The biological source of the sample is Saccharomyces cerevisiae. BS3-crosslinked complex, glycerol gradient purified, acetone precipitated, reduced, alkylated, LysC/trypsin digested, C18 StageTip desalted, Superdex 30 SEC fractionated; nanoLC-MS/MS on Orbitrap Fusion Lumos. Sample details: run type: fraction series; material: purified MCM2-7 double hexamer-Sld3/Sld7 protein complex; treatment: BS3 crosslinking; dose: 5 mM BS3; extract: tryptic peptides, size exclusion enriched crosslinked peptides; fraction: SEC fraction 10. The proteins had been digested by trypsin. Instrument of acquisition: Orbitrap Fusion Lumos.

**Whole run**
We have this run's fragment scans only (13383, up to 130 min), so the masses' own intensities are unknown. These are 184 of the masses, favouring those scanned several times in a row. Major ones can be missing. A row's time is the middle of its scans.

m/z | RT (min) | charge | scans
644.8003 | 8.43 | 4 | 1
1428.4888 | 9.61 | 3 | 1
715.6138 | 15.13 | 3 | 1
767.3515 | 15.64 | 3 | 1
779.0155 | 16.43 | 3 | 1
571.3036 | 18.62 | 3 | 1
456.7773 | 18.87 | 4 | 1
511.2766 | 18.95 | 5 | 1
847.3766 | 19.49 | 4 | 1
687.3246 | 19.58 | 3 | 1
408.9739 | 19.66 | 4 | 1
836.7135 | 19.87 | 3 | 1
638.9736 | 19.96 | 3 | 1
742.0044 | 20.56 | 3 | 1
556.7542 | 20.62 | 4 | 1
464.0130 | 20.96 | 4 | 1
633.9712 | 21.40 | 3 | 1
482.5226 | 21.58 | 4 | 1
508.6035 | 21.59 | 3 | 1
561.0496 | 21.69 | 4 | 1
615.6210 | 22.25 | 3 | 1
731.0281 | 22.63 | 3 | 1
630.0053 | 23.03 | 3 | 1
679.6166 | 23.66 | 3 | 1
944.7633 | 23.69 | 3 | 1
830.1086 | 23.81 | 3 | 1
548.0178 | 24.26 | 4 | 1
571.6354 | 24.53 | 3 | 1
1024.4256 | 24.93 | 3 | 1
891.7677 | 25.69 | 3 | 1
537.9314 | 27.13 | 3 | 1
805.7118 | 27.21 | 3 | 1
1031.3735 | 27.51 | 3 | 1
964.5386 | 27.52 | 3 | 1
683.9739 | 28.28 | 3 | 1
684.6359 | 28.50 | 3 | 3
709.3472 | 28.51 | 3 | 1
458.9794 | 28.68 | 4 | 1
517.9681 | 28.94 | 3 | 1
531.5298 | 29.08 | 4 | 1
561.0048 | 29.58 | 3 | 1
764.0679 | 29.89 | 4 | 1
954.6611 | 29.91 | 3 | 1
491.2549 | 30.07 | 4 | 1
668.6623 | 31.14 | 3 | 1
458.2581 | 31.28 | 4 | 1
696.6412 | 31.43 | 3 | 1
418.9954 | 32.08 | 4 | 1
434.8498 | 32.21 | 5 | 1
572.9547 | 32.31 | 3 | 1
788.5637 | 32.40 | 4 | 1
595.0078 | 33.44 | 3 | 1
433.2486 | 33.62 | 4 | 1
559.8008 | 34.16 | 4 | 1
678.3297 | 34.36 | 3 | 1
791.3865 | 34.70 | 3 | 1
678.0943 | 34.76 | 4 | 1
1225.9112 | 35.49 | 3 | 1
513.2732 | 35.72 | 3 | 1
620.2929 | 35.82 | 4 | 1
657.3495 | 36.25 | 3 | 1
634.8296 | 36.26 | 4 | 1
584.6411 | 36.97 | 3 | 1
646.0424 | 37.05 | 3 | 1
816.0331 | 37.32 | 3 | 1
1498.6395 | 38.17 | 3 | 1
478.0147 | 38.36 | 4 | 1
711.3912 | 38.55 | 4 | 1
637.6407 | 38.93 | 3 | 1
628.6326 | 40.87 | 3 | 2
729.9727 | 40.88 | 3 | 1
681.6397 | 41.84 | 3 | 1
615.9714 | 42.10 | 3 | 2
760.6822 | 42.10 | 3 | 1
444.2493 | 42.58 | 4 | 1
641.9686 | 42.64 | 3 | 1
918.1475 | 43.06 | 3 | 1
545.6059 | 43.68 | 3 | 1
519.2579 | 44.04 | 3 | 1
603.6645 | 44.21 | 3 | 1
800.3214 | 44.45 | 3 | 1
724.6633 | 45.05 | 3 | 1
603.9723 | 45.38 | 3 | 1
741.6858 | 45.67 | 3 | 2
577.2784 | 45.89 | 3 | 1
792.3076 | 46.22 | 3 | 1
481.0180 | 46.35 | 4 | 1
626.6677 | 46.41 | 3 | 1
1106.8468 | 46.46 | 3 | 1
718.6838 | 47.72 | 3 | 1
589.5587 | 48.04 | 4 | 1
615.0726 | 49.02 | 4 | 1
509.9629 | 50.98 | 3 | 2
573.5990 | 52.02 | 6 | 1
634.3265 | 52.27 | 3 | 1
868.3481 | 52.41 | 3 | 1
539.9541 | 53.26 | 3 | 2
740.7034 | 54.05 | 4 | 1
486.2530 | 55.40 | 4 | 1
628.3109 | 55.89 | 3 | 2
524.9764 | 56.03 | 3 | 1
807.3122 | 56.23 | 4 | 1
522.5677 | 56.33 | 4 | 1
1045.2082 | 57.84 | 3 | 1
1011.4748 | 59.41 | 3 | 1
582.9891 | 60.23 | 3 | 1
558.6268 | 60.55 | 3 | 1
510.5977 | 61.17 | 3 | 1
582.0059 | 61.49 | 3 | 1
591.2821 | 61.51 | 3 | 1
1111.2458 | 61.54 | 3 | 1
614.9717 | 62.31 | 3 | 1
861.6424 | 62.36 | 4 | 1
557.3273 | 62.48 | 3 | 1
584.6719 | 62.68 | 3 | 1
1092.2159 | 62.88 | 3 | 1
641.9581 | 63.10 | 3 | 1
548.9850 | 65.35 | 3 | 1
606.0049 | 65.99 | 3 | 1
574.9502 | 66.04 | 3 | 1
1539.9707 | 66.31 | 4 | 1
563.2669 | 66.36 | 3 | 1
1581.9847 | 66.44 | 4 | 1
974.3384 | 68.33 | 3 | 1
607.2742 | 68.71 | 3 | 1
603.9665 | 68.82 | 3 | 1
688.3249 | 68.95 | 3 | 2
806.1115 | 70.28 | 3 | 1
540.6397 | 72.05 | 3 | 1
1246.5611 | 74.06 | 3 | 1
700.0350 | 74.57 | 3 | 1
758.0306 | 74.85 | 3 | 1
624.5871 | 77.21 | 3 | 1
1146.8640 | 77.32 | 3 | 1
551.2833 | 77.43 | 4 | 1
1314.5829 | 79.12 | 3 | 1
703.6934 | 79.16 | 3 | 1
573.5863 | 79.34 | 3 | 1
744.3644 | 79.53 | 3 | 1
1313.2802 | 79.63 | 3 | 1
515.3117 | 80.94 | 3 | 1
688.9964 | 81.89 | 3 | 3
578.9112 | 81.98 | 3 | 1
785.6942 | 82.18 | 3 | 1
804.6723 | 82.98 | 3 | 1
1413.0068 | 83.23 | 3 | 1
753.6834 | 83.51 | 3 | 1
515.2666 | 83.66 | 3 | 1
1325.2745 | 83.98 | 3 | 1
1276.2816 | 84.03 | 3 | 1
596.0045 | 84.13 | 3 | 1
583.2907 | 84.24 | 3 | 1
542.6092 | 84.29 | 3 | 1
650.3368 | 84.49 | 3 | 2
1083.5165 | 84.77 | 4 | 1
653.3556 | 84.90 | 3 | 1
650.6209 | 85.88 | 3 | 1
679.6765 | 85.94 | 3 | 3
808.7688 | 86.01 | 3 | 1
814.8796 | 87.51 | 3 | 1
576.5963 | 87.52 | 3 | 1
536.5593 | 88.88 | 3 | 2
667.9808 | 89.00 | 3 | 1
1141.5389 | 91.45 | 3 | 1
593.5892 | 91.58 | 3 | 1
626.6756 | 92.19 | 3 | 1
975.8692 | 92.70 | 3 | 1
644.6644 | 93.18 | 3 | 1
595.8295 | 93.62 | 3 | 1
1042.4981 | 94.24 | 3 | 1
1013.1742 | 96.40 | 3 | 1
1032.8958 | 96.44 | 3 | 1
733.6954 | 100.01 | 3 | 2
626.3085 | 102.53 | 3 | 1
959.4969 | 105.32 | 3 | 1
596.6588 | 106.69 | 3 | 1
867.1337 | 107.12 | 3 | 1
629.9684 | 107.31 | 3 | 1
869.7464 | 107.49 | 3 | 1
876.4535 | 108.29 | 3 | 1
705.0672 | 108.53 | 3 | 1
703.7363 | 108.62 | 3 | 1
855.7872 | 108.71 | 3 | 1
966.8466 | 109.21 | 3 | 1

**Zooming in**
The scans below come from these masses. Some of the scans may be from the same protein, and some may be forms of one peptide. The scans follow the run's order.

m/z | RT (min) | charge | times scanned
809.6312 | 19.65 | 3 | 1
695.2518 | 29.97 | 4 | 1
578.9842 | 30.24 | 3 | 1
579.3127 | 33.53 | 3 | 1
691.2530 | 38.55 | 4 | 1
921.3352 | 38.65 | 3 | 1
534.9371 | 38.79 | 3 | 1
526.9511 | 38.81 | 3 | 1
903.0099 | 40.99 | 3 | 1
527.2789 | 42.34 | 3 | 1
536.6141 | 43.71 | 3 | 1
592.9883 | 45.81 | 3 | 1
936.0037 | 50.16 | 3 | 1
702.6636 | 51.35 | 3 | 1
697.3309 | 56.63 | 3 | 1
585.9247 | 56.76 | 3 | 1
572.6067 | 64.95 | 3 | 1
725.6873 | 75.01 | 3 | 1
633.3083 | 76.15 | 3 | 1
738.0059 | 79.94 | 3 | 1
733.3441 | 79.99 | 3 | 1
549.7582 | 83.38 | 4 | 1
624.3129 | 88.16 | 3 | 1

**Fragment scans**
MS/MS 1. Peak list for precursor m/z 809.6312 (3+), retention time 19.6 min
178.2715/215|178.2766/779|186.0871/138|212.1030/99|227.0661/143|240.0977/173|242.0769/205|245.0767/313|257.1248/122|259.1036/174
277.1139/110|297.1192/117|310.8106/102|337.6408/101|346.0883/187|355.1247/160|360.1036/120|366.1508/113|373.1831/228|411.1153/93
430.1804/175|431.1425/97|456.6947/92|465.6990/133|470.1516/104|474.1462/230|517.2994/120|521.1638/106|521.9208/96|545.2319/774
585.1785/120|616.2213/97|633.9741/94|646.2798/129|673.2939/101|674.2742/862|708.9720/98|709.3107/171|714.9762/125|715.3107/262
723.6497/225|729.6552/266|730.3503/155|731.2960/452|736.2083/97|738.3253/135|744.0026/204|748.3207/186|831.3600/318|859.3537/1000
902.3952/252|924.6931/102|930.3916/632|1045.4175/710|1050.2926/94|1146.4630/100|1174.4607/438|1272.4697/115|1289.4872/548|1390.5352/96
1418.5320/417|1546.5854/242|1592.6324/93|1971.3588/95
Putative peptide: RSEGDEGQADEDEQQDDDMNGS
Confidence: 0.99
Peak annotations: 859.3537 b(8), 674.2742 b(6), 545.2319 b(5), 1045.4175 b(10), 930.3916 b(9), 1289.4872 b(12), 731.2960 b(7), 1174.4607 b(11), 1418.5320 b(13), 831.3600 a(8), 245.0767 internal DE, 902.3952 a(9), 1546.5854 b(14), 474.1462 internal QDDD, 373.1831 b(3), 346.0883 internal DDD, 430.1804 b(8)²⁺, 259.1036 y(3)-H2O, 227.0661 internal DE-H2O, 186.0871 internal GQ, 465.6990 b(9)²⁺, 646.2798 a(6), 257.1248 internal QQ, 360.1036 internal DED, 1272.4697 b(12)-NH3, 366.1508 b(7)²⁺, 277.1139 y(3), 337.6408 b(6)²⁺, 1146.4630 a(11), 736.2083 y(7)-NH3, 431.1425 internal EGDE, 1390.5352 a(13), 456.6947 b(9)-H2O²⁺

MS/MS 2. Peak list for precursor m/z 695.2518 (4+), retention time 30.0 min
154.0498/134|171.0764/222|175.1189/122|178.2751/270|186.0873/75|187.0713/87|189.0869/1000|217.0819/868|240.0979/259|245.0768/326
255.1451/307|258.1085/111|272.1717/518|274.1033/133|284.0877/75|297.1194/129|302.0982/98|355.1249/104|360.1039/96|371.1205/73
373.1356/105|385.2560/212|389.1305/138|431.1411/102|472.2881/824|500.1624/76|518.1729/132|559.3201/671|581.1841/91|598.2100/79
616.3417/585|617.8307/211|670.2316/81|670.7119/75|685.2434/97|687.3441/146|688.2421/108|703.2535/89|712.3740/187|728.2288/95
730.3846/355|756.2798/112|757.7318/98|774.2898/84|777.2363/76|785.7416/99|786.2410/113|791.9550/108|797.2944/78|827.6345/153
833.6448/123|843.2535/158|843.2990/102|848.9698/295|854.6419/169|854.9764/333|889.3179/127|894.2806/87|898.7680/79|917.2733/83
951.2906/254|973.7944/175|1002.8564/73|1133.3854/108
Putative peptide: SEGDEGQADEDEQQDDDM(ox)NGSSLPR, carrying a calcium ion in place of two protons (+37.947 Da) at an undetermined site
Confidence: 0.90
Peak annotations: 189.0869 a(2), 217.0819 b(2), 472.2881 y(4), 559.3201 y(5), 616.3417 y(6), 272.1717 y(2), 730.3846 y(7), 245.0768 internal DE, 255.1451 y(2)-NH3, 240.0979 internal EQ-H2O, 385.2560 y(3), 712.3740 y(7)-H2O, 389.1305 b(4), 274.1033 b(3), 518.1729 b(5), 889.3179 b(9), 175.1189 y(1), 756.2798 b(8)-H2O, 258.1085 internal EQ, 431.1411 internal EGDE, 302.0982 internal EGD, 685.2434 b(7)-H2O, 703.2535 b(7), 187.0713 internal EG, 774.2898 b(8), 500.1624 b(5)-H2O, 186.0873 internal GQ, 284.0877 internal EGD-H2O, 1002.8564 y(17)²⁺, 371.1205 b(4)-H2O

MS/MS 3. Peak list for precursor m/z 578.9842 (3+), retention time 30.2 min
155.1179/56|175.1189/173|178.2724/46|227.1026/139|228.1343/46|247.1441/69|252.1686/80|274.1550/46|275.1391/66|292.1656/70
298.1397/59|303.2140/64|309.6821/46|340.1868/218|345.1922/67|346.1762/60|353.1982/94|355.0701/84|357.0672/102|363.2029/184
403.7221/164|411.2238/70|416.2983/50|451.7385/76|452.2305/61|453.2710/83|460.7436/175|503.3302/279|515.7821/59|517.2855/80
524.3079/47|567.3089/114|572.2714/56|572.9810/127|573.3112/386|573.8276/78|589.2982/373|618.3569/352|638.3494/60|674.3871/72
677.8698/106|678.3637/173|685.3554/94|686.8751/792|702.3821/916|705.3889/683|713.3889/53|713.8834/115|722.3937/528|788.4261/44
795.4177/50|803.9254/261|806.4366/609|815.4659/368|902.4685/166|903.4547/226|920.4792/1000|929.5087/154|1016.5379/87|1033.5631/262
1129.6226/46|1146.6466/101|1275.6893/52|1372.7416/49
Putative peptide: KYAPELLNTSDSLKR
Confidence: 0.99
Peak annotations: 920.4792 y(8), 702.3821 b(6), 686.8751 y(12)²⁺, 705.3889 y(6), 806.4366 y(7), 722.3937 y(13)²⁺, 573.3112 p-NH3³⁺, 589.2982 b(5), 815.4659 b(7), 618.3569 y(5), 503.3302 y(4), 1033.5631 y(9), 803.9254 y(14)²⁺, 903.4547 y(8)-NH3, 340.1868 internal PEL, 363.2029 b(3), 460.7436 y(8)²⁺, 678.3637 y(12)-NH3²⁺, 175.1189 y(1), 902.4685 y(8)-H2O, 403.7221 y(7)²⁺, 929.5087 b(8), 227.1026 internal PE, 572.9810 p-H2O³⁺, 713.8834 y(13)-NH3²⁺, 677.8698 y(12)-H2O²⁺, 1146.6466 y(10), 685.3554 b(6)-NH3, 353.1982 y(6)²⁺, 1016.5379 y(9)-NH3, 453.2710 internal PELL, 252.1686 y(4)²⁺, 517.2855 y(9)²⁺, 573.8276 y(10)²⁺, 451.7385 y(8)-H2O²⁺, 674.3871 a(6), 411.2238 internal APEL, 292.1656 b(2), 345.1922 b(3)-H2O, 275.1391 b(2)-NH3, 303.2140 y(2), 452.2305 y(8)-NH3²⁺, 346.1762 b(3)-NH3, 638.3494 y(11)²⁺, 298.1397 internal APE, 515.7821 b(9)²⁺, 572.2714 b(5)-NH3, 713.3889 y(13)-H2O²⁺, 1275.6893 y(11), 795.4177 y(14)-NH3²⁺, 416.2983 y(3), 1372.7416 y(12), 274.1550 b(2)-H2O, 228.1343 internal LN, 1129.6226 y(10)-NH3, 309.6821 y(5)²⁺, 788.4261 y(7)-H2O

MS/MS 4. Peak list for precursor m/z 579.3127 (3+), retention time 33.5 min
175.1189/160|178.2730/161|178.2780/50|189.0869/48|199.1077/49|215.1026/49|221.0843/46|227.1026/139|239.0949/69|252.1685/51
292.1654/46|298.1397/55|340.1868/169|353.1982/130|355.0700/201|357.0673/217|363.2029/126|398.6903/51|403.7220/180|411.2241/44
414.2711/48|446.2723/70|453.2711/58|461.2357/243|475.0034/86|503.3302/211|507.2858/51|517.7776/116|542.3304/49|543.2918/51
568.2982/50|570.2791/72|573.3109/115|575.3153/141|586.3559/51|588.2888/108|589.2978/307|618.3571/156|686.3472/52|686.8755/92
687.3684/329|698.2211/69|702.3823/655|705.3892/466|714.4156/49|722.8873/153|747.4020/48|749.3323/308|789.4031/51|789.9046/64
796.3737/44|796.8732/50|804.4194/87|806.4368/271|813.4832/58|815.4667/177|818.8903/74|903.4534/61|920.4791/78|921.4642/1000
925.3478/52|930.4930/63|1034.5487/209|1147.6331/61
Relative to scan 3, the neutral mass is about 0.99 Da heavier. The peaks in common include scan 3's y(1), y(4), y(4)²⁺, y(5), y(6), y(6)²⁺, y(7) and y(7)²⁺. Shifted by that mass, divided by the ion's charge: that scan's b(8) to 930.4930, y(8) to 921.4642, y(8)²⁺ to 461.2357, y(9) to 1034.5487, y(9)²⁺ to 517.7776.
Putative peptide: KYAPELLN(deam)TSDSLKR
Confidence: 0.99
Peak annotations: 921.4642 y(8), 702.3823 b(6), 705.3892 y(6), 687.3684 y(12)²⁺, 589.2978 b(5), 806.4368 y(7), 461.2357 y(8)²⁺, 503.3302 y(4), 1034.5487 y(9), 403.7220 y(7)²⁺, 815.4667 b(7), 340.1868 internal PEL, 175.1189 y(1), 618.3571 y(5), 722.8873 y(13)²⁺, 227.1026 internal PE, 353.1982 y(6)²⁺, 363.2029 b(3), 517.7776 y(9)²⁺, 573.3109 p-H2O³⁺, 804.4194 y(14)²⁺, 930.4930 b(8), 1147.6331 y(10), 903.4534 y(8)-H2O, 453.2711 internal PELL, 298.1397 internal APE, 789.4031 y(7)-NH3, 252.1685 y(4)²⁺, 568.2982 internal PELLN(deam), 199.1077 internal PE-CO, 189.0869 internal TS, 292.1654 b(2), 411.2241 internal APEL

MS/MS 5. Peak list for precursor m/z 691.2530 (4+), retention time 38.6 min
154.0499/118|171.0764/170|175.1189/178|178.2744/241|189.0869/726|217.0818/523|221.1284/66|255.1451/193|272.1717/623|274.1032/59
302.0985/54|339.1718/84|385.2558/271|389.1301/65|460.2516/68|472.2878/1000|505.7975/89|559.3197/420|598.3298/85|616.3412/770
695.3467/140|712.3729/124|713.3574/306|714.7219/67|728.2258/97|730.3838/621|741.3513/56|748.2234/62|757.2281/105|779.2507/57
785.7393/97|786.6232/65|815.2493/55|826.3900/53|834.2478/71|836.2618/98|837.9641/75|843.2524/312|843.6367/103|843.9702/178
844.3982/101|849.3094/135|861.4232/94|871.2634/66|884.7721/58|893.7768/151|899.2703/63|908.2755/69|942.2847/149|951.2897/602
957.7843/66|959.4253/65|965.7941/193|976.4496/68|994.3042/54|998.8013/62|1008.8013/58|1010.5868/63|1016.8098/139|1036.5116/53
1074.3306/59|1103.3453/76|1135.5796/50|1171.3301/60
Compared with scan 2, the neutral mass is about 16.00 Da lighter. Shared peaks include scan 2's b(4), y(1), y(2), y(3), y(4), y(5), y(6) and y(7).
Putative peptide: SEGDEGQADEDEQQDDDMNGSSLPR + a calcium ion in place of two protons (+37.947 Da) (site open)
Confidence: 0.90
Peak annotations: 472.2878 y(4), 616.3412 y(6), 189.0869 a(2), 272.1717 y(2), 730.3838 y(7), 217.0818 b(2), 559.3197 y(5), 713.3574 y(7)-NH3, 385.2558 y(3), 255.1451 y(2)-NH3, 175.1189 y(1), 712.3729 y(7)-H2O, 844.3982 y(8)-NH3, 861.4232 y(8), 598.3298 y(6)-H2O, 976.4496 y(9), 959.4253 y(9)-NH3, 389.1301 b(4), 1171.3301 b(11), 274.1032 b(3), 302.0985 internal EGD

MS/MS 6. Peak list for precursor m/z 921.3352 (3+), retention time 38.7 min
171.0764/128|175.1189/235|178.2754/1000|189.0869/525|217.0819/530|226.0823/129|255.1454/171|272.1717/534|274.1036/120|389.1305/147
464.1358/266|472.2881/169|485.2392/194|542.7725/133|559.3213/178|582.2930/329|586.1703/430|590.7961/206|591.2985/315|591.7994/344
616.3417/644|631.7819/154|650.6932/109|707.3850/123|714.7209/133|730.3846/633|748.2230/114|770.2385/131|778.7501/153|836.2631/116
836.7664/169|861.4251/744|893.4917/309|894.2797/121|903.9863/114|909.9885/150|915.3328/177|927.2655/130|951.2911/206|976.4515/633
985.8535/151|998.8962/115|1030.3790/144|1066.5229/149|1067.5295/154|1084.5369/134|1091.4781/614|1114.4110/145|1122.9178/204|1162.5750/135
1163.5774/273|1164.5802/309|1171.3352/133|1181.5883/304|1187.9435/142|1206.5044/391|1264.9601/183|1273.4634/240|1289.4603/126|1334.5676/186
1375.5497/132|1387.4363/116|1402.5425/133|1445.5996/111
The same neutral mass as scan 5, at another charge and at about the same time. Recurring here: scan 5's y(1), y(2), y(4), y(5), y(6), y(7), y(8) and y(9).
Putative peptide: SEGDEGQADEDEQQDDDMNGSSLPR, carrying a calcium ion in place of two protons (+37.947 Da) at an undetermined site
Confidence: 0.90
Peak annotations: 861.4251 y(8), 616.3417 y(6), 730.3846 y(7), 976.4515 y(9), 1091.4781 y(10), 272.1717 y(2), 217.0819 b(2), 189.0869 a(2), 1206.5044 y(11), 1273.4634 y(23)²⁺, 175.1189 y(1), 1122.9178 y(20)²⁺, 1334.5676 y(12), 1264.9601 y(23)-NH3²⁺, 559.3213 y(5), 915.3328 p-H2O³⁺, 255.1454 y(2)-NH3, 472.2881 y(4), 985.8535 y(17)-H2O²⁺, 389.1305 b(4), 1114.4110 y(20)-NH3²⁺, 1030.3790 y(18)²⁺, 1171.3352 b(11), 927.2655 b(9), 274.1036 b(3), 1445.5996 y(13)-NH3

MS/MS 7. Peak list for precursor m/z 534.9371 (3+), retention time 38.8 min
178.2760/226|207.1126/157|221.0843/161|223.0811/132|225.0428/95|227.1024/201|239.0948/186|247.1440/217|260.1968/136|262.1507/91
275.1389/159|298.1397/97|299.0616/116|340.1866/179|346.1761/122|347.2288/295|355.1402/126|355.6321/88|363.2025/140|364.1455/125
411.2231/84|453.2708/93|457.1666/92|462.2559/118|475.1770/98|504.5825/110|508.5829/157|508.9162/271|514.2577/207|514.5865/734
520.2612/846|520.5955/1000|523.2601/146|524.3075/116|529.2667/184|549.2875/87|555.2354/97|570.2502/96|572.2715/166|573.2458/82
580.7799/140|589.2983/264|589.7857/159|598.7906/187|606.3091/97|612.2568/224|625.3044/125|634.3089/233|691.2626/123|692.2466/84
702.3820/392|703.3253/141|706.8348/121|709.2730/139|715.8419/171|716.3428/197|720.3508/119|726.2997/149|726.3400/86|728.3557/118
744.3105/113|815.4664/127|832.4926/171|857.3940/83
Putative peptide: none found

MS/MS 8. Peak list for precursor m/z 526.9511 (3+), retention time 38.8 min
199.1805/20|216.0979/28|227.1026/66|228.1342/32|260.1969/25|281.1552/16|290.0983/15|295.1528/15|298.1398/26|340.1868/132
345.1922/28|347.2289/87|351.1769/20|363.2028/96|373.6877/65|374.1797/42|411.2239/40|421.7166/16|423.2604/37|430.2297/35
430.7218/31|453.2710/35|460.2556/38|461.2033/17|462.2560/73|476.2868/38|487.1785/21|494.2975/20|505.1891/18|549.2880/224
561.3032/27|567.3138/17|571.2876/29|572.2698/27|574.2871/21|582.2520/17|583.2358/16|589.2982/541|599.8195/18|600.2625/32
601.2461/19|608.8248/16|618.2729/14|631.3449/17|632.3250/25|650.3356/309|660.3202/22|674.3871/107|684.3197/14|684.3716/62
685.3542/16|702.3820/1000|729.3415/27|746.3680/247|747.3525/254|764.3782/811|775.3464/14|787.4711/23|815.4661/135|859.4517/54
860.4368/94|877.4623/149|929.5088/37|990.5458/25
Relative to scan 3, the neutral mass is about 156.10 Da lighter. Shared peaks include that scan's b(3), b(5), b(6), b(7) and b(8). Moved by the same mass: that scan's y(3) to 260.1969 (y(2) here), y(4) to 347.2289 (y(3) here), y(5) to 462.2560 (y(4) here), y(6) to 549.2880 (y(5) here), y(7) to 650.3356 (y(6) here).
Putative peptide: KYAPELLNTSDSLK
Confidence: 0.99
Peak annotations: 702.3820 b(6), 764.3782 y(7), 589.2982 b(5), 650.3356 y(6), 747.3525 y(7)-NH3, 746.3680 y(7)-H2O, 549.2880 y(5), 877.4623 y(8), 815.4661 b(7), 340.1868 internal PEL, 674.3871 a(6), 363.2028 b(3), 860.4368 y(8)-NH3, 347.2289 y(3), 462.2560 y(4), 227.1026 internal PE, 373.6877 y(7)-H2O²⁺, 684.3716 b(6)-H2O, 859.4517 y(8)-H2O, 374.1797 y(7)-NH3²⁺, 411.2239 internal APEL, 460.2556 b(4), 929.5088 b(8), 430.2297 y(8)-H2O²⁺, 453.2710 internal PELL, 228.1342 internal LN, 430.7218 y(8)-NH3²⁺, 571.2876 b(5)-H2O, 216.0979 internal NT, 345.1922 b(3)-H2O, 572.2698 b(5)-NH3, 561.3032 a(5), 298.1398 internal APE, 632.3250 y(6)-H2O, 990.5458 y(9), 260.1969 y(2), 787.4711 a(7), 599.8195 y(11)-H2O²⁺, 461.2033 internal YAPE, 567.3138 internal PELLN, 685.3542 b(6)-NH3, 608.8248 y(11)²⁺, 290.0983 internal SDS, 295.1528 b(5)²⁺

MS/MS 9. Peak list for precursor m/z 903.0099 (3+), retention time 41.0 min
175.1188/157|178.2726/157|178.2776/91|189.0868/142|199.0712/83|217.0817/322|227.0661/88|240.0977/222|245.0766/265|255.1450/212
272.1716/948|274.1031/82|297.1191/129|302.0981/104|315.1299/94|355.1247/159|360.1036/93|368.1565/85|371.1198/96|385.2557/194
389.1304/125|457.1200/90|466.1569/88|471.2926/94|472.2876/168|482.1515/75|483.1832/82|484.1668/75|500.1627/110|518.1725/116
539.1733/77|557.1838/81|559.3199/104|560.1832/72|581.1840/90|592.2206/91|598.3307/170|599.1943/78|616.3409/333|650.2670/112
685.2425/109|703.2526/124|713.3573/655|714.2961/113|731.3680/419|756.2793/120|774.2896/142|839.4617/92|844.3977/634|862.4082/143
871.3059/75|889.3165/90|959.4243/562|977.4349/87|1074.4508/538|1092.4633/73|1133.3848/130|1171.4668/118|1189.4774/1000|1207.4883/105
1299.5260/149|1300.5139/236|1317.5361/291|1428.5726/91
Against scan 5, this peptide measures about 54.98 Da lighter. Recurring here: scan 5's b(3), b(4), y(1), y(2), y(3), y(4), y(5) and y(6).
Putative peptide: SEGDEGQADEDEQQDDDMN(-nh3)GSSLPR
Confidence: 0.75
Peak annotations: 1189.4774 y(11), 272.1716 y(2), 713.3573 y(7), 844.3977 y(8), 959.4243 y(9), 1074.4508 y(10), 616.3409 y(6), 217.0817 b(2), 1317.5361 y(12), 245.0766 internal DE, 1300.5139 y(12)-NH3, 255.1450 y(2)-NH3, 385.2557 y(3), 598.3307 y(6)-H2O, 472.2876 y(4), 175.1188 y(1), 1299.5260 y(12)-H2O, 189.0868 a(2), 774.2896 b(8), 1133.3848 b(11), 297.1191 internal EGQ-H2O, 389.1304 b(4), 703.2526 b(7), 756.2793 b(8)-H2O, 1171.4668 y(11)-H2O, 518.1725 b(5), 714.2961 y(13)-H2O²⁺, 650.2670 y(12)-H2O²⁺, 500.1627 b(5)-H2O, 685.2425 b(7)-H2O, 559.3199 y(5), 302.0981 internal EGD, 371.1198 b(4)-H2O, 315.1299 internal EGQ, 360.1036 internal DED, 1428.5726 y(13)-NH3, 889.3165 b(9), 227.0661 internal DE-H2O, 199.0712 b(2)-H2O, 274.1031 b(3), 557.1838 b(6)-H2O, 871.3059 b(9)-H2O

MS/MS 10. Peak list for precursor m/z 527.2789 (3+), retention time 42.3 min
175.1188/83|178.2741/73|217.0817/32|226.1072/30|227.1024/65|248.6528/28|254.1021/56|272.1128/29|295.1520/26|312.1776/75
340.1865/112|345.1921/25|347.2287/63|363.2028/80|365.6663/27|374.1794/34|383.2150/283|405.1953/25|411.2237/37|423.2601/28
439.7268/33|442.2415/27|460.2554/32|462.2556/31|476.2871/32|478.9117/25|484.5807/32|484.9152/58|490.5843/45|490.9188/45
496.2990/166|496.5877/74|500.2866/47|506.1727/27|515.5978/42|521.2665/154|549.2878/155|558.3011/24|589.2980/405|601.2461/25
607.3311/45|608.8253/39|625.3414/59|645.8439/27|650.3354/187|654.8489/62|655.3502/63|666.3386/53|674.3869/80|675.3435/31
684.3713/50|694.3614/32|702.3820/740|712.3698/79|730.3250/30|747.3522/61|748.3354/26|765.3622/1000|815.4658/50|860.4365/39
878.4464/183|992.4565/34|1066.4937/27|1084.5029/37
Relative to scan 8, this peptide measures about 0.98 Da heavier. Recurring here: that scan's b(5), b(5)²⁺, b(6), b(7), y(3), y(4), y(5) and y(6). Moved by the same mass: scan 8's y(7) to 765.3622, y(8) to 878.4464.
Putative peptide: KYAPELLN(deam)TSDSLK
Confidence: 0.99
Peak annotations: 765.3622 y(7), 702.3820 b(6), 589.2980 b(5), 650.3354 y(6), 878.4464 y(8), 549.2878 y(5), 340.1865 internal PEL, 363.2028 b(3), 674.3869 a(6), 227.1024 internal PE, 347.2287 y(3), 747.3522 y(7)-H2O, 684.3713 b(6)-H2O, 815.4658 b(7), 860.4365 y(8)-H2O, 411.2237 internal APEL, 374.1794 y(7)-H2O²⁺, 439.7268 y(8)²⁺, 484.5807 y(13)³⁺, 460.2554 b(4), 217.0817 internal N(deam)T, 462.2556 y(4), 442.2415 b(4)-H2O, 748.3354 y(7)-NH3, 295.1520 b(5)²⁺, 345.1921 b(3)-H2O

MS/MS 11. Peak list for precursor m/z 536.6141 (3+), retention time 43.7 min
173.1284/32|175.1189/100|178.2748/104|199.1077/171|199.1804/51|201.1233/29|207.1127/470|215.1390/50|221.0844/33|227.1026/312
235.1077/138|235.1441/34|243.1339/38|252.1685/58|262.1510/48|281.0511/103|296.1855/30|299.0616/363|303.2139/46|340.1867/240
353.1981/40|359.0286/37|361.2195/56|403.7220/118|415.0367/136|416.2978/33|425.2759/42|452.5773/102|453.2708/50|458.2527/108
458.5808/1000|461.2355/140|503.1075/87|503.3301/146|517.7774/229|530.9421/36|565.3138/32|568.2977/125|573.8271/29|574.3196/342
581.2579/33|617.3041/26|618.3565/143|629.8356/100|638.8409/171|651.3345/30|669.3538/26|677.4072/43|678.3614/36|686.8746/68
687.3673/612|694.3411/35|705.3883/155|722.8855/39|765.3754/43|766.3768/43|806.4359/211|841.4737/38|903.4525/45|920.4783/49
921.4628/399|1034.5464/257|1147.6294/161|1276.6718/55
Compared with scan 4, the neutral mass is about 128.10 Da lighter. Shared peaks include that scan's y(7), y(7)²⁺, y(8), y(8)²⁺, y(9), y(9)²⁺, y(10) and y(13)²⁺. Shifted by that mass: scan 4's b(3) to 235.1077 (b(2) here), b(7) to 687.3673 (b(6) here).
Putative peptide: YAPELLN(deam)TSDSLKR
Confidence: 0.98
Peak annotations: 458.5808 y(12)³⁺, 687.3673 b(6), 207.1127 a(2), 921.4628 y(8), 574.3196 y(10)²⁺, 227.1026 internal PE, 1034.5464 y(9), 340.1867 internal PEL, 517.7774 y(9)²⁺, 806.4359 y(7), 638.8409 y(11)²⁺, 199.1077 internal PE-CO, 1147.6294 y(10), 705.3883 y(6), 503.3301 y(4), 618.3565 y(5), 461.2355 y(8)²⁺, 235.1077 b(2), 568.2977 internal PELLN(deam), 403.7220 y(7)²⁺, 629.8356 y(11)-H2O²⁺, 175.1189 y(1), 252.1685 y(4)²⁺, 1276.6718 y(11), 453.2708 internal PELL, 215.1390 internal EL-CO, 303.2139 y(2), 903.4525 b(8), 353.1981 y(6)²⁺, 722.8855 y(13)²⁺, 243.1339 internal EL, 530.9421 p-NH3³⁺, 678.3614 y(12)-H2O²⁺, 416.2978 y(3), 565.3138 y(10)-H2O²⁺, 173.1284 internal SL-CO, 201.1233 internal SL, 669.3538 b(6)-H2O

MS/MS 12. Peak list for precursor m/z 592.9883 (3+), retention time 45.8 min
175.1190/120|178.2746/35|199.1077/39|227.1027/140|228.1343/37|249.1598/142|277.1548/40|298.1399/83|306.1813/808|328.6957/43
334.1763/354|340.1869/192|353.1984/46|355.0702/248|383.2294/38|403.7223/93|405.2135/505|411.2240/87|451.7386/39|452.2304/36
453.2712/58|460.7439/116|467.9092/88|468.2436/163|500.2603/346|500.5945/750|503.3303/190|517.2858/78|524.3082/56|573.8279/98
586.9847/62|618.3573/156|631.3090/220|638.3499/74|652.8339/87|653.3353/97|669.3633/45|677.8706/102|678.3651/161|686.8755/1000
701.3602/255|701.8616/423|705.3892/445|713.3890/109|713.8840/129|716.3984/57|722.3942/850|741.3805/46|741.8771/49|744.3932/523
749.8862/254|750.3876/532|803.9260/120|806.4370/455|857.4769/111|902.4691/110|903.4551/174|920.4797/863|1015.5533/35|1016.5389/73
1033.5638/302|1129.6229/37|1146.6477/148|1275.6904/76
Against scan 3, the neutral mass is about 42.01 Da heavier. Recurring here: scan 3's y(9)²⁺, y(10), y(10)²⁺, y(11), y(11)²⁺, y(12)²⁺, y(13)²⁺ and y(14)²⁺. Shifted by that mass: scan 3's b(2) to 334.1763, b(3) to 405.2135, b(5) to 631.3090, b(6) to 744.3932, b(7) to 857.4769.
Putative peptide: K(ac)YAPELLNTSDSLKR
Confidence: 0.90
Peak annotations: 686.8755 y(12)²⁺, 920.4797 y(8), 722.3942 y(13)²⁺, 306.1813 a(2), 744.3932 b(6), 405.2135 b(3), 806.4370 y(7), 705.3892 y(6), 334.1763 b(2), 1033.5638 y(9), 631.3090 b(5), 340.1869 internal PEL, 503.3303 y(4), 903.4551 y(8)-NH3, 678.3651 y(12)-NH3²⁺, 618.3573 y(5), 1146.6477 y(10), 227.1027 internal PE, 713.8840 y(13)-NH3²⁺, 803.9260 y(14)²⁺, 175.1190 y(1), 460.7439 y(8)²⁺, 857.4769 b(7), 902.4691 y(8)-H2O, 713.3890 y(13)-H2O²⁺, 677.8706 y(12)-H2O²⁺, 573.8279 y(10)²⁺, 403.7223 y(7)²⁺, 411.2240 internal APEL, 298.1399 internal APE, 517.2858 y(9)²⁺, 1275.6904 y(11), 638.3499 y(11)²⁺, 1016.5389 y(9)-NH3, 586.9847 p-H2O³⁺, 453.2712 internal PELL, 716.3984 a(6), 353.1984 y(6)²⁺, 451.7386 y(8)-H2O²⁺, 199.1077 internal PE-CO, 228.1343 internal LN, 1129.6229 y(10)-NH3, 452.2304 y(8)-NH3²⁺, 1015.5533 y(9)-H2O

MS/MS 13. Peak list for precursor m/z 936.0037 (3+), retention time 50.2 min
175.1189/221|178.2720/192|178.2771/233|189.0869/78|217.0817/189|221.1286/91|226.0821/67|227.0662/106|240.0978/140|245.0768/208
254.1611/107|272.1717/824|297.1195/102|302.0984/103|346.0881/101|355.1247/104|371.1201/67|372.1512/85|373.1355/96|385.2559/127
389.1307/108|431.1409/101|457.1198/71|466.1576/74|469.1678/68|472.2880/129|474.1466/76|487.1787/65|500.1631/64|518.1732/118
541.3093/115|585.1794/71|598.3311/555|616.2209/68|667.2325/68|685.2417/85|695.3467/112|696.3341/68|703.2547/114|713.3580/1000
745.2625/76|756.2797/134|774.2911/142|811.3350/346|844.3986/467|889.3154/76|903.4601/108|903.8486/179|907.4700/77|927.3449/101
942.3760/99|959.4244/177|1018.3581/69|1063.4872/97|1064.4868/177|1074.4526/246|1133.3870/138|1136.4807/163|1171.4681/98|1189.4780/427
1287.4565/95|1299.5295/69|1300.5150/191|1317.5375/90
Putative peptide: SEGDEGQADDDEQQDDDM(ox)NGS(ph)SLPR
Confidence: 0.95
Peak annotations: 272.1717 y(2), 598.3311 y(6)-H3PO4, 175.1189 y(1), 217.0817 b(2), 774.2911 b(8), 756.2797 b(8)-H2O, 472.2880 y(4), 385.2559 y(3), 518.1732 b(5), 541.3093 y(5)-H3PO4, 703.2547 b(7), 389.1307 b(4), 254.1611 y(2)-H2O, 355.1247 internal DEQ-H2O, 302.0984 internal EGD, 346.0881 internal DDD, 431.1409 internal EGDE, 373.1355 internal DEQ, 372.1512 internal QQD, 685.2417 b(7)-H2O, 189.0869 a(2), 889.3154 b(9), 474.1466 internal QDDD, 371.1201 b(4)-H2O, 487.1787 internal QQDD, 500.1631 b(5)-H2O

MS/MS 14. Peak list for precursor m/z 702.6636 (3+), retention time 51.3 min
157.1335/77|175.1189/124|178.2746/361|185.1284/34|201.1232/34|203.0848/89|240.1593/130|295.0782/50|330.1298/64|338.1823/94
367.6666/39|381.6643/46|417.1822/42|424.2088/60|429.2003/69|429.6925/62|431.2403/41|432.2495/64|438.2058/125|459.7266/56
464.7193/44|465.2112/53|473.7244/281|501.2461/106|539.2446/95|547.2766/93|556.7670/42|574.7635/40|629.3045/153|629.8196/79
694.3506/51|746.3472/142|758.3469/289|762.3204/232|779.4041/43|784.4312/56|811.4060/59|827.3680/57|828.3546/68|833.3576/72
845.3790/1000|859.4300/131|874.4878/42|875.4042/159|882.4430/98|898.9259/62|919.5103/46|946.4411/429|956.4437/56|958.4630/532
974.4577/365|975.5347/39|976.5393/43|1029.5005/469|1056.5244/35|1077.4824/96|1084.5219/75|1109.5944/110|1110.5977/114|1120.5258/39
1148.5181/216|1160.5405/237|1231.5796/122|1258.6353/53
Putative peptide: SM(ox)RENGALAMAISEQYYR
Confidence: 0.99
Peak annotations: 845.3790 y(6), 958.4630 y(7), 1029.5005 y(8), 946.4411 b(9), 758.3469 y(5), 473.7244 b(9)²⁺, 1160.5405 y(9), 762.3204 b(7), 1148.5181 b(11), 875.4042 b(8), 629.3045 y(4), 438.2058 b(8)²⁺, 175.1189 y(1), 1231.5796 y(10), 501.2461 y(3), 882.4430 b(9)-CH4SO, 1077.4824 b(10), 539.2446 b(10)²⁺, 338.1823 y(2), 203.0848 internal AM, 157.1335 internal AL-CO, 1084.5219 b(11)-CH4SO, 429.2003 b(8)-H2O²⁺, 828.3546 y(6)-NH3, 429.6925 b(8)-NH3²⁺, 811.4060 b(8)-CH4SO, 827.3680 y(6)-H2O, 465.2112 b(9)-NH3²⁺, 381.6643 b(7)²⁺, 464.7193 b(9)-H2O²⁺, 574.7635 b(11)²⁺, 1120.5258 a(11), 201.1232 internal IS, 185.1284 internal AL

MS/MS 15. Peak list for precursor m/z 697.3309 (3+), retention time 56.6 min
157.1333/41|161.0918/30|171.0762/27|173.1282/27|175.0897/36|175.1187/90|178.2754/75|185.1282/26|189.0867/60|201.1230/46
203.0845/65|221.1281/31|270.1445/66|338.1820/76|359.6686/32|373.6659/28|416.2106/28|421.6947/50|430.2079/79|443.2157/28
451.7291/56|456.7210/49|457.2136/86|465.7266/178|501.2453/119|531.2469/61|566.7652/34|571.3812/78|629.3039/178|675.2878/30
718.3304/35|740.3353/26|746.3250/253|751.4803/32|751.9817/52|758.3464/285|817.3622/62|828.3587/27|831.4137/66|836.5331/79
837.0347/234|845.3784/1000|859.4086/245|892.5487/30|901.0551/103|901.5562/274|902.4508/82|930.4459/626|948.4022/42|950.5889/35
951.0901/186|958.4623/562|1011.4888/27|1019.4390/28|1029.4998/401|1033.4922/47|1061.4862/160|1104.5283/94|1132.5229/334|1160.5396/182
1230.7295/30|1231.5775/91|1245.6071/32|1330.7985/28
Compared with scan 14, the neutral mass is about 16.00 Da lighter. The peaks in common include that scan's y(3), y(4), y(5), y(6), y(7), y(8), y(9) and y(10). Moved by the same mass, divided by the ion's charge: scan 14's b(7) to 746.3250, b(7)²⁺ to 373.6659, b(8) to 859.4086, b(8)²⁺ to 430.2079, b(9) to 930.4459.
Putative peptide: SMRENGALAMAISEQYYR
Confidence: 0.99
Peak annotations: 845.3784 y(6), 930.4459 b(9), 958.4623 y(7), 1029.4998 y(8), 1132.5229 b(11), 758.3464 y(5), 746.3250 b(7), 859.4086 b(8), 1160.5396 y(9), 629.3039 y(4), 465.7266 b(9)²⁺, 1061.4862 b(10), 501.2453 y(3), 1104.5283 a(11), 1231.5775 y(10), 175.1187 y(1), 457.2136 b(9)-NH3²⁺, 902.4508 a(9), 430.2079 b(8)²⁺, 338.1820 y(2), 831.4137 a(8), 203.0845 internal AM, 531.2469 b(10)²⁺, 421.6947 b(8)-NH3²⁺, 456.7210 b(9)-H2O²⁺, 1033.4922 a(10), 201.1230 internal IS, 157.1333 internal AL-CO, 175.0897 internal AM-CO, 718.3304 a(7), 566.7652 b(11)²⁺, 1245.6071 b(12), 675.2878 b(6), 373.6659 b(7)²⁺, 828.3587 y(6)-NH3, 173.1282 internal IS-CO, 1011.4888 y(8)-H2O, 185.1282 internal AL, 740.3353 y(5)-H2O

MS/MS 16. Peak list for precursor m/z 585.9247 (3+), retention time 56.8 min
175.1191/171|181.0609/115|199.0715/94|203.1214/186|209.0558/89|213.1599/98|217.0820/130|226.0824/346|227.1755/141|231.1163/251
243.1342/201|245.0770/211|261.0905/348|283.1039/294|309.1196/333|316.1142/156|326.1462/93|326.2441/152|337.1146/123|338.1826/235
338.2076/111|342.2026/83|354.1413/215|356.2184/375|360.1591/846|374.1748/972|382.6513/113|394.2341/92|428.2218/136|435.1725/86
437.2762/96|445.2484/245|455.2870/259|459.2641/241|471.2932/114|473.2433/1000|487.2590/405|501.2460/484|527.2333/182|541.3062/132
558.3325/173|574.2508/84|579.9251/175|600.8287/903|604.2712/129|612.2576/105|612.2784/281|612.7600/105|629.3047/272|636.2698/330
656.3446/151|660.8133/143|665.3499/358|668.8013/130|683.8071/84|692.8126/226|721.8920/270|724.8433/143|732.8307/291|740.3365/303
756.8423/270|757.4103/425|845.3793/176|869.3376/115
Relative to scan 14, this peptide measures about 350.22 Da lighter. Shared peaks include that scan's y(1), y(2), y(3) and y(4).
Putative peptide: ENGALAM(ox)AISEQYYR + an aluminium ion in place of three protons (+23.958 Da) (site open)
Confidence: 0.90
Peak annotations: 501.2460 y(3), 226.0824 b(2)-H2O, 636.2698 y(10)²⁺, 283.1039 b(3)-H2O, 612.2784 y(4)-NH3, 629.3047 y(4), 756.8423 y(13)²⁺, 338.1826 y(2), 692.8126 y(11)²⁺, 354.1413 b(4)-H2O, 527.2333 y(8)²⁺, 579.9251 p-H2O³⁺, 175.1191 y(1), 660.8133 y(11)-CH4SO²⁺, 724.8433 y(13)-CH4SO²⁺, 604.2712 y(10)-CH4SO²⁺, 869.3376 y(6), 382.6513 y(5)-H2O²⁺, 435.1725 y(6)²⁺, 683.8071 y(11)-H2O²⁺

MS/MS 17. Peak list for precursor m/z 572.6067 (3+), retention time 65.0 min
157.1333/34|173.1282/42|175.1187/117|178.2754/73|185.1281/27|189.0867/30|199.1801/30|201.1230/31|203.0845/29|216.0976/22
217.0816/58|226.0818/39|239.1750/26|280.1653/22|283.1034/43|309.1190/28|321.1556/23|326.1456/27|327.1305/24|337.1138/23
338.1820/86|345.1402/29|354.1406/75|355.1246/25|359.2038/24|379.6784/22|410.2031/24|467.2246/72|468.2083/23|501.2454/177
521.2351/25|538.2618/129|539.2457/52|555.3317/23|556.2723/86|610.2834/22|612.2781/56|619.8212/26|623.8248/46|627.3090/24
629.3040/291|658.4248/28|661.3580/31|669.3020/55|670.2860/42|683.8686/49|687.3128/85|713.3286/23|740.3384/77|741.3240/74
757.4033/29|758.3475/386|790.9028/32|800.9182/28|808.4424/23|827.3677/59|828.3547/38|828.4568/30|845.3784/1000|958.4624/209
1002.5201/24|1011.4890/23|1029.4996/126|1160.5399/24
Against scan 15, this peptide measures about 374.17 Da lighter. The peaks in common include scan 15's y(1), y(2), y(3), y(4), y(6), y(8) and y(9). Shifted by that mass: scan 15's b(9) to 556.2723 (b(6) here), b(10) to 687.3128 (b(7) here), b(11) to 758.3475 (b(8) here).
Putative peptide: ENGALAMAISEQYYR
Confidence: 0.99
Peak annotations: 845.3784 y(6), 758.3475 b(8), 629.3040 y(4), 958.4624 b(10), 501.2454 y(3), 538.2618 b(6)-H2O, 1029.4996 y(8), 175.1187 y(1), 556.2723 b(6), 338.1820 y(2), 687.3128 b(7), 740.3384 b(8)-H2O, 354.1406 b(4)-H2O, 741.3240 b(8)-NH3, 467.2246 b(5)-H2O, 827.3677 y(6)-H2O, 217.0816 internal SE, 612.2781 y(4)-NH3, 669.3020 b(7)-H2O, 539.2457 b(6)-NH3, 283.1034 b(3)-H2O, 173.1282 internal IS-CO, 670.2860 b(7)-NH3, 226.0818 b(2)-H2O, 828.3547 y(6)-NH3, 157.1333 internal AL-CO, 201.1230 internal IS, 189.0867 internal SE-CO, 345.1402 internal SEQ, 203.0845 internal AM, 185.1281 internal AL, 355.1246 b(4)-NH3, 1160.5399 y(9), 327.1305 internal SEQ-H2O, 321.1556 y(2)-NH3, 468.2083 b(5)-NH3, 1011.4890 y(8)-H2O, 216.0976 a(2), 379.6784 y(5)²⁺

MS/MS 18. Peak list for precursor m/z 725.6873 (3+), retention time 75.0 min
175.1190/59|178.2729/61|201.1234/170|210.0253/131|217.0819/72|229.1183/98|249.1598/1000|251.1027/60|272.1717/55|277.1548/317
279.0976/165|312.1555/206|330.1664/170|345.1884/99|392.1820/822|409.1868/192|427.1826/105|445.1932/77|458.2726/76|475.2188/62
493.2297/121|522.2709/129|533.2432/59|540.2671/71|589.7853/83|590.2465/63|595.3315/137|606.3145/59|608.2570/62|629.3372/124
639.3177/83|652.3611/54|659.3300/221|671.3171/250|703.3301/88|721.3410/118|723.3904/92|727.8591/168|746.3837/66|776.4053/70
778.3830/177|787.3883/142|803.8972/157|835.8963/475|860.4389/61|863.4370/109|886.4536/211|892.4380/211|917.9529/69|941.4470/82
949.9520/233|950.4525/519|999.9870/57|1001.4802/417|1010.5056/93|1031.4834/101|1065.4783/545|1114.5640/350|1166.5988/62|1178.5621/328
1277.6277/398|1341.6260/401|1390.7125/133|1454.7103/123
Putative peptide: IYDLN(deam)TIYIDYQHLSM(ox)R
Confidence: 0.99
Peak annotations: 249.1598 a(2), 392.1820 b(3), 1065.4783 y(8), 950.4525 y(7), 835.8963 y(13)²⁺, 1001.4802 y(8)-CH4SO, 1341.6260 y(10), 1277.6277 y(10)-CH4SO, 1114.5640 y(9)-CH4SO, 1178.5621 y(9), 277.1548 b(2), 671.3171 y(10)²⁺, 949.9520 y(15)²⁺, 659.3300 y(5), 886.4536 y(7)-CH4SO, 892.4380 y(14)²⁺, 409.1868 y(3), 778.3830 y(12)²⁺, 330.1664 y(5)²⁺, 201.1234 internal LS, 727.8591 y(11)²⁺, 279.0976 internal YD, 803.8972 y(13)-CH4SO²⁺, 787.3883 y(6), 595.3315 y(5)-CH4SO, 1390.7125 y(11)-CH4SO, 522.2709 y(4), 1454.7103 y(11), 493.2297 internal N(deam)TIY, 721.3410 b(6), 1031.4834 y(16)²⁺, 345.1884 y(3)-CH4SO, 229.1183 internal DL, 723.3904 y(6)-CH4SO, 703.3301 b(6)-H2O, 589.7853 y(9)²⁺, 639.3177 y(10)-CH4SO²⁺, 941.4470 y(15)-NH3²⁺, 445.1932 internal DLN(deam)T, 458.2726 y(4)-CH4SO, 217.0819 internal N(deam)T, 917.9529 y(15)-CH4SO²⁺, 746.3837 y(12)-CH4SO²⁺, 860.4389 y(14)-CH4SO²⁺, 251.1027 internal YD-CO, 533.2432 y(8)²⁺, 175.1190 y(1)

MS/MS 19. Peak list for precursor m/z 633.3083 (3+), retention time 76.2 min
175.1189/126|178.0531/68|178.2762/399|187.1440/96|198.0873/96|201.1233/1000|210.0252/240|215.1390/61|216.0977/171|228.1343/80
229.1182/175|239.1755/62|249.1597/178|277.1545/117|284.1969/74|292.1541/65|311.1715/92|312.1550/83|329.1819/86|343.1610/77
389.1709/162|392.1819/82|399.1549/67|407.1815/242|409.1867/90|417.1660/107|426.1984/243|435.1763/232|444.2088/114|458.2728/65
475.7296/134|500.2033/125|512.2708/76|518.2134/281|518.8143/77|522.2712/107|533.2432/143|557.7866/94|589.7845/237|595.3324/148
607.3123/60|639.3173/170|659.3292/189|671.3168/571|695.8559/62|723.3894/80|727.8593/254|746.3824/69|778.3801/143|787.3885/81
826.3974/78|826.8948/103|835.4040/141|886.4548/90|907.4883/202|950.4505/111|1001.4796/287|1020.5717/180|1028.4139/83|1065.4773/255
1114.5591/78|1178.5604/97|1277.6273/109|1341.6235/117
Relative to scan 18, this peptide measures about 277.14 Da lighter. The peaks in common include scan 18's y(8), y(8)²⁺, y(9), y(9)²⁺, y(10), y(10)²⁺, y(11)²⁺ and y(12)²⁺. Moved by the same mass: that scan's b(6) to 444.2088 (b(4) here).
Putative peptide: DLNTIYIDYQHLSM(ox)R
Confidence: 0.99
Peak annotations: 201.1233 a(2), 671.3168 y(10)²⁺, 1001.4796 y(8)-CH4SO, 1065.4773 y(8), 727.8593 y(11)²⁺, 426.1984 b(4)-H2O, 589.7845 y(9)²⁺, 659.3292 y(5), 249.1597 internal IY-CO, 229.1182 b(2), 216.0977 internal NT, 639.3173 y(10)-CH4SO²⁺, 595.3324 y(5)-CH4SO, 533.2432 y(8)²⁺, 778.3801 y(12)²⁺, 835.4040 y(13)²⁺, 475.7296 y(7)²⁺, 175.1189 y(1), 1341.6235 y(10), 277.1545 internal IY, 444.2088 b(4), 950.4505 y(7), 1277.6273 y(10)-CH4SO, 522.2712 y(4), 826.8948 y(13)-NH3²⁺, 1178.5604 y(9), 187.1440 internal TI-CO, 198.0873 internal NT-H2O, 557.7866 y(9)-CH4SO²⁺, 311.1715 internal LNT-H2O, 886.4548 y(7)-CH4SO, 409.1867 y(3), 329.1819 internal LNT, 392.1819 internal YID, 787.3885 y(6), 228.1343 internal LN, 723.3894 y(6)-CH4SO, 1114.5591 y(9)-CH4SO, 826.3974 y(13)-H2O²⁺, 343.1610 b(3), 746.3824 y(12)-CH4SO²⁺, 458.2728 y(4)-CH4SO, 695.8559 y(11)-CH4SO²⁺, 215.1390 internal TI

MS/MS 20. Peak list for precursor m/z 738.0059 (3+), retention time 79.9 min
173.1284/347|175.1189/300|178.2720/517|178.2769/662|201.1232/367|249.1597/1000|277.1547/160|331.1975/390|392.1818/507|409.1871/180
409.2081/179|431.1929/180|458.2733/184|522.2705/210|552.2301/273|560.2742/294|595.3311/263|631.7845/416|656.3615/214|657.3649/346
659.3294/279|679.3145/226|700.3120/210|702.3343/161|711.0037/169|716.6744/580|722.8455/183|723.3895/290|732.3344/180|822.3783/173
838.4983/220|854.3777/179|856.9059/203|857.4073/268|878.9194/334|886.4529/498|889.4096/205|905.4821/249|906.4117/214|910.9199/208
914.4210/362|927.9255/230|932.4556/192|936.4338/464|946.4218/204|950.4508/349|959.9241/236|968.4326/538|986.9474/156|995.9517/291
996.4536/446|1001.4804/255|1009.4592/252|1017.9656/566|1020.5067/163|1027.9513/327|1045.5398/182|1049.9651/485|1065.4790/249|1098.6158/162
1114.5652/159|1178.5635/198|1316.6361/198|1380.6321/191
Putative peptide: no reliable match

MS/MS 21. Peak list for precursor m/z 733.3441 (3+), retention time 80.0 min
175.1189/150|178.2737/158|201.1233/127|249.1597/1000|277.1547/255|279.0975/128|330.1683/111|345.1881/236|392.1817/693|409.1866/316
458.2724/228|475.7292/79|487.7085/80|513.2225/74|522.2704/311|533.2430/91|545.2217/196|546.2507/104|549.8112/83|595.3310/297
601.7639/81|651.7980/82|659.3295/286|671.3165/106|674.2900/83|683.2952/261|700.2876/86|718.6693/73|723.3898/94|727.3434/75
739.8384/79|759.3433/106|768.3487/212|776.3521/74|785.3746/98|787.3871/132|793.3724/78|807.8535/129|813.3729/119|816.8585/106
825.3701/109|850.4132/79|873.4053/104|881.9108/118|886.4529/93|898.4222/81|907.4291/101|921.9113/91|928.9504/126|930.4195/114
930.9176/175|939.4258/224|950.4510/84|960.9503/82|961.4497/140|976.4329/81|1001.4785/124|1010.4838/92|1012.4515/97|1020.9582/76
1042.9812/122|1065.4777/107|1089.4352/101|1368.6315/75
Compared with scan 18, this peptide measures about 22.97 Da heavier. Recurring here: scan 18's b(3), y(1), y(3), y(4), y(5), y(5)²⁺, y(6) and y(7).
Putative peptide: IYDLNTIYIDYQHLSM(ox)R plus an aluminium ion in place of three protons (+23.958 Da), site not determined
Confidence: 0.90
Peak annotations: 249.1597 a(2), 392.1817 b(3), 409.1866 y(3), 522.2704 y(4), 595.3310 y(5)-CH4SO, 659.3295 y(5), 683.2952 y(10)²⁺, 277.1547 b(2), 345.1881 y(3)-CH4SO, 458.2724 y(4)-CH4SO, 545.2217 y(8)²⁺, 930.9176 b(15)-NH3²⁺+i, 175.1189 y(1), 787.3871 y(6), 279.0975 internal YD, 201.1233 internal LS, 930.4195 b(15)-NH3²⁺, 330.1683 y(5)²⁺, 1089.4352 y(8), 1012.4515 b(16)²⁺, 723.3898 y(6)-CH4SO, 886.4529 y(7)-CH4SO, 950.4510 y(7), 674.2900 y(10)-H2O²⁺, 601.7639 y(9)²⁺, 739.8384 y(11)²⁺, 475.7292 y(7)²⁺, 727.3434 p-H2O³⁺, 513.2225 y(8)-CH4SO²⁺

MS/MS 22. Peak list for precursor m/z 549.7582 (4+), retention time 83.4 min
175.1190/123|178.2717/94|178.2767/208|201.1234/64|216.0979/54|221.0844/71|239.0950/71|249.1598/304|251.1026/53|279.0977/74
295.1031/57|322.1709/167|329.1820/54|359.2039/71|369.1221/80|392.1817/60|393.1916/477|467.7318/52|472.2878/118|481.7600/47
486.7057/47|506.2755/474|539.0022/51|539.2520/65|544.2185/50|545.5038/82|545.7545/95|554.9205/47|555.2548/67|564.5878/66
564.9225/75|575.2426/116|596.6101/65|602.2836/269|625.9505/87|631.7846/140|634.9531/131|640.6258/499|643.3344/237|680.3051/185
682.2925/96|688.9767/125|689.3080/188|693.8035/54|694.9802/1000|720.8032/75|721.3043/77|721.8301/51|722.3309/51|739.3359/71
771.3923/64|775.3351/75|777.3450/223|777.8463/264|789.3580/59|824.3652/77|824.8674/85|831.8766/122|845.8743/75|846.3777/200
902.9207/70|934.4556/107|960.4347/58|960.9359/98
Relative to scan 21, the neutral mass is about 2.01 Da lighter. The peaks in common include scan 21's b(3) and y(1). Moved by the same mass, divided by the ion's charge: scan 21's y(8)²⁺ to 544.2185, y(10)²⁺ to 682.2925.
Putative peptide: IYDLNTIYIDYQHLSMR with a calcium ion in place of two protons (+37.947 Da) (unlocalised)
Confidence: 0.90
Peak annotations: 694.9802 y(16)³⁺, 640.6258 y(15)³⁺, 393.1916 y(3), 506.2755 y(4), 249.1598 a(2), 602.2836 y(14)³⁺, 643.3344 y(5), 846.3777 y(13)²⁺, 322.1709 y(5)²⁺, 175.1190 y(1), 934.4556 y(7), 960.9359 y(15)²⁺+i, 682.2925 y(10)²⁺, 545.7545 p-NH3⁴⁺+i, 545.5038 p-NH3⁴⁺, 845.8743 b(13)²⁺, 564.9225 y(13)³⁺+i, 279.0977 internal YD, 902.9207 y(14)²⁺, 564.5878 y(13)³⁺, 771.3923 y(6), 201.1234 internal LS, 392.1817 b(3), 789.3580 y(12)²⁺, 960.4347 y(15)²⁺, 329.1820 internal LNT, 216.0979 internal NT, 251.1026 internal YD-CO, 467.7318 y(7)²⁺, 544.2185 y(8)²⁺

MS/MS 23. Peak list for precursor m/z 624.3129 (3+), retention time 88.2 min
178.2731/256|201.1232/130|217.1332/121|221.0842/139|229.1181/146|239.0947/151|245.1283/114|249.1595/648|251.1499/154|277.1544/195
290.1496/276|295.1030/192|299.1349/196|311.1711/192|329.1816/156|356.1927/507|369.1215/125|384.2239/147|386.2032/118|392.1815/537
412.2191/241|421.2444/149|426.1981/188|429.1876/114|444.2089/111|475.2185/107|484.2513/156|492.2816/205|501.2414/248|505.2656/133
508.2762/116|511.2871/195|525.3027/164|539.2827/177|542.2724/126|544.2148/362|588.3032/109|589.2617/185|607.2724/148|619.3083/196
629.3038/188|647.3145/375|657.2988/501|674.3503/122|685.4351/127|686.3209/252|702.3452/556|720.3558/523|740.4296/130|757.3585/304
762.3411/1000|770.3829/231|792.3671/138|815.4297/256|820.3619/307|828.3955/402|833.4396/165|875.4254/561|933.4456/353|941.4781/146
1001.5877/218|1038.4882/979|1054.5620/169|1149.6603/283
Relative to scan 21, this peptide measures about 327.09 Da lighter. Recurring here: scan 21's b(2) and b(3). Moved by the same mass: that scan's y(8) to 762.3411 (y(6) here).
Putative peptide: IYDLNTIYIDYQHLS
Confidence: 0.99
Peak annotations: 762.3411 y(6), 1038.4882 y(8), 249.1595 a(2), 875.4254 y(7), 702.3452 b(6)-H2O, 392.1815 b(3), 720.3558 b(6), 356.1927 y(3), 647.3145 y(5), 544.2148 internal DYQH, 815.4297 b(7)-H2O, 619.3083 b(5), 277.1544 b(2), 311.1711 internal LNT-H2O, 629.3038 y(5)-H2O, 833.4396 b(7), 329.1816 internal LNT, 484.2513 y(4), 251.1499 internal HL, 229.1181 internal DL, 505.2656 b(4), 201.1232 y(2)-H2O, 542.2724 internal YQHL, 429.1876 internal YQH, 444.2089 internal DLNT

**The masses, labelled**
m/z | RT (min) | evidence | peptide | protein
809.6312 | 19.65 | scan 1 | RSEGDEGQADEDEQQDDDMNGS | MCM6
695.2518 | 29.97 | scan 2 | SEGDEGQADEDEQQDDDM(ox)NGSSLPR and a calcium ion in place of two protons (+37.947 Da), position not fixed by the fragments | MCM6
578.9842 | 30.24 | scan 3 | KYAPELLNTSDSLKR | MCM6
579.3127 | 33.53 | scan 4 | KYAPELLN(deam)TSDSLKR | MCM6
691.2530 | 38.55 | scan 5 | SEGDEGQADEDEQQDDDMNGSSLPR and a calcium ion in place of two protons (+37.947 Da), position not fixed by the fragments | MCM6
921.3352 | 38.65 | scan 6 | SEGDEGQADEDEQQDDDMNGSSLPR with a calcium ion in place of two protons (+37.947 Da) (unlocalised) | MCM6
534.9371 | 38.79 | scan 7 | no label | -
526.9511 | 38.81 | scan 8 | KYAPELLNTSDSLK | MCM6
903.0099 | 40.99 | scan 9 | SEGDEGQADEDEQQDDDMN(-nh3)GSSLPR (uncertain) | MCM6, if the peptide is right
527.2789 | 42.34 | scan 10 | KYAPELLN(deam)TSDSLK | MCM6
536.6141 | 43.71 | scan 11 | YAPELLN(deam)TSDSLKR | MCM6
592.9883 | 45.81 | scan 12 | K(ac)YAPELLNTSDSLKR | MCM6
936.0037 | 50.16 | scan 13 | SEGDEGQADDDEQQDDDM(ox)NGS(ph)SLPR | a variant or close relative of MCM6
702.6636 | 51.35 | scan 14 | SM(ox)RENGALAMAISEQYYR | MCM6
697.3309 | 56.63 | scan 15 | SMRENGALAMAISEQYYR | MCM6
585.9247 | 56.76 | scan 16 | ENGALAM(ox)AISEQYYR with an aluminium ion in place of three protons (+23.958 Da) (unlocalised) | MCM6
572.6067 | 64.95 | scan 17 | ENGALAMAISEQYYR | MCM6
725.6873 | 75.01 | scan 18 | IYDLN(deam)TIYIDYQHLSM(ox)R | MCM6
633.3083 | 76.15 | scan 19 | DLNTIYIDYQHLSM(ox)R | MCM6
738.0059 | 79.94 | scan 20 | no label | -
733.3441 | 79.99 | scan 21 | IYDLNTIYIDYQHLSM(ox)R with an aluminium ion in place of three protons (+23.958 Da) (unlocalised) | MCM6
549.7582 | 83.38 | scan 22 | IYDLNTIYIDYQHLSMR, carrying a calcium ion in place of two protons (+37.947 Da) at an undetermined site | MCM6
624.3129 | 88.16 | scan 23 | IYDLNTIYIDYQHLS | MCM6

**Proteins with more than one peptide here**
- Scans 1, 2, 3, 4, 5, 6, 8, 10, 11, 12, 13, 14, 15, 16, 17, 18, 19, 21, 22 and 23: 11 peptides of DNA replication licensing factor MCM6 (MCM6, P53091) or of its close relatives. Scan 9 may belong here too.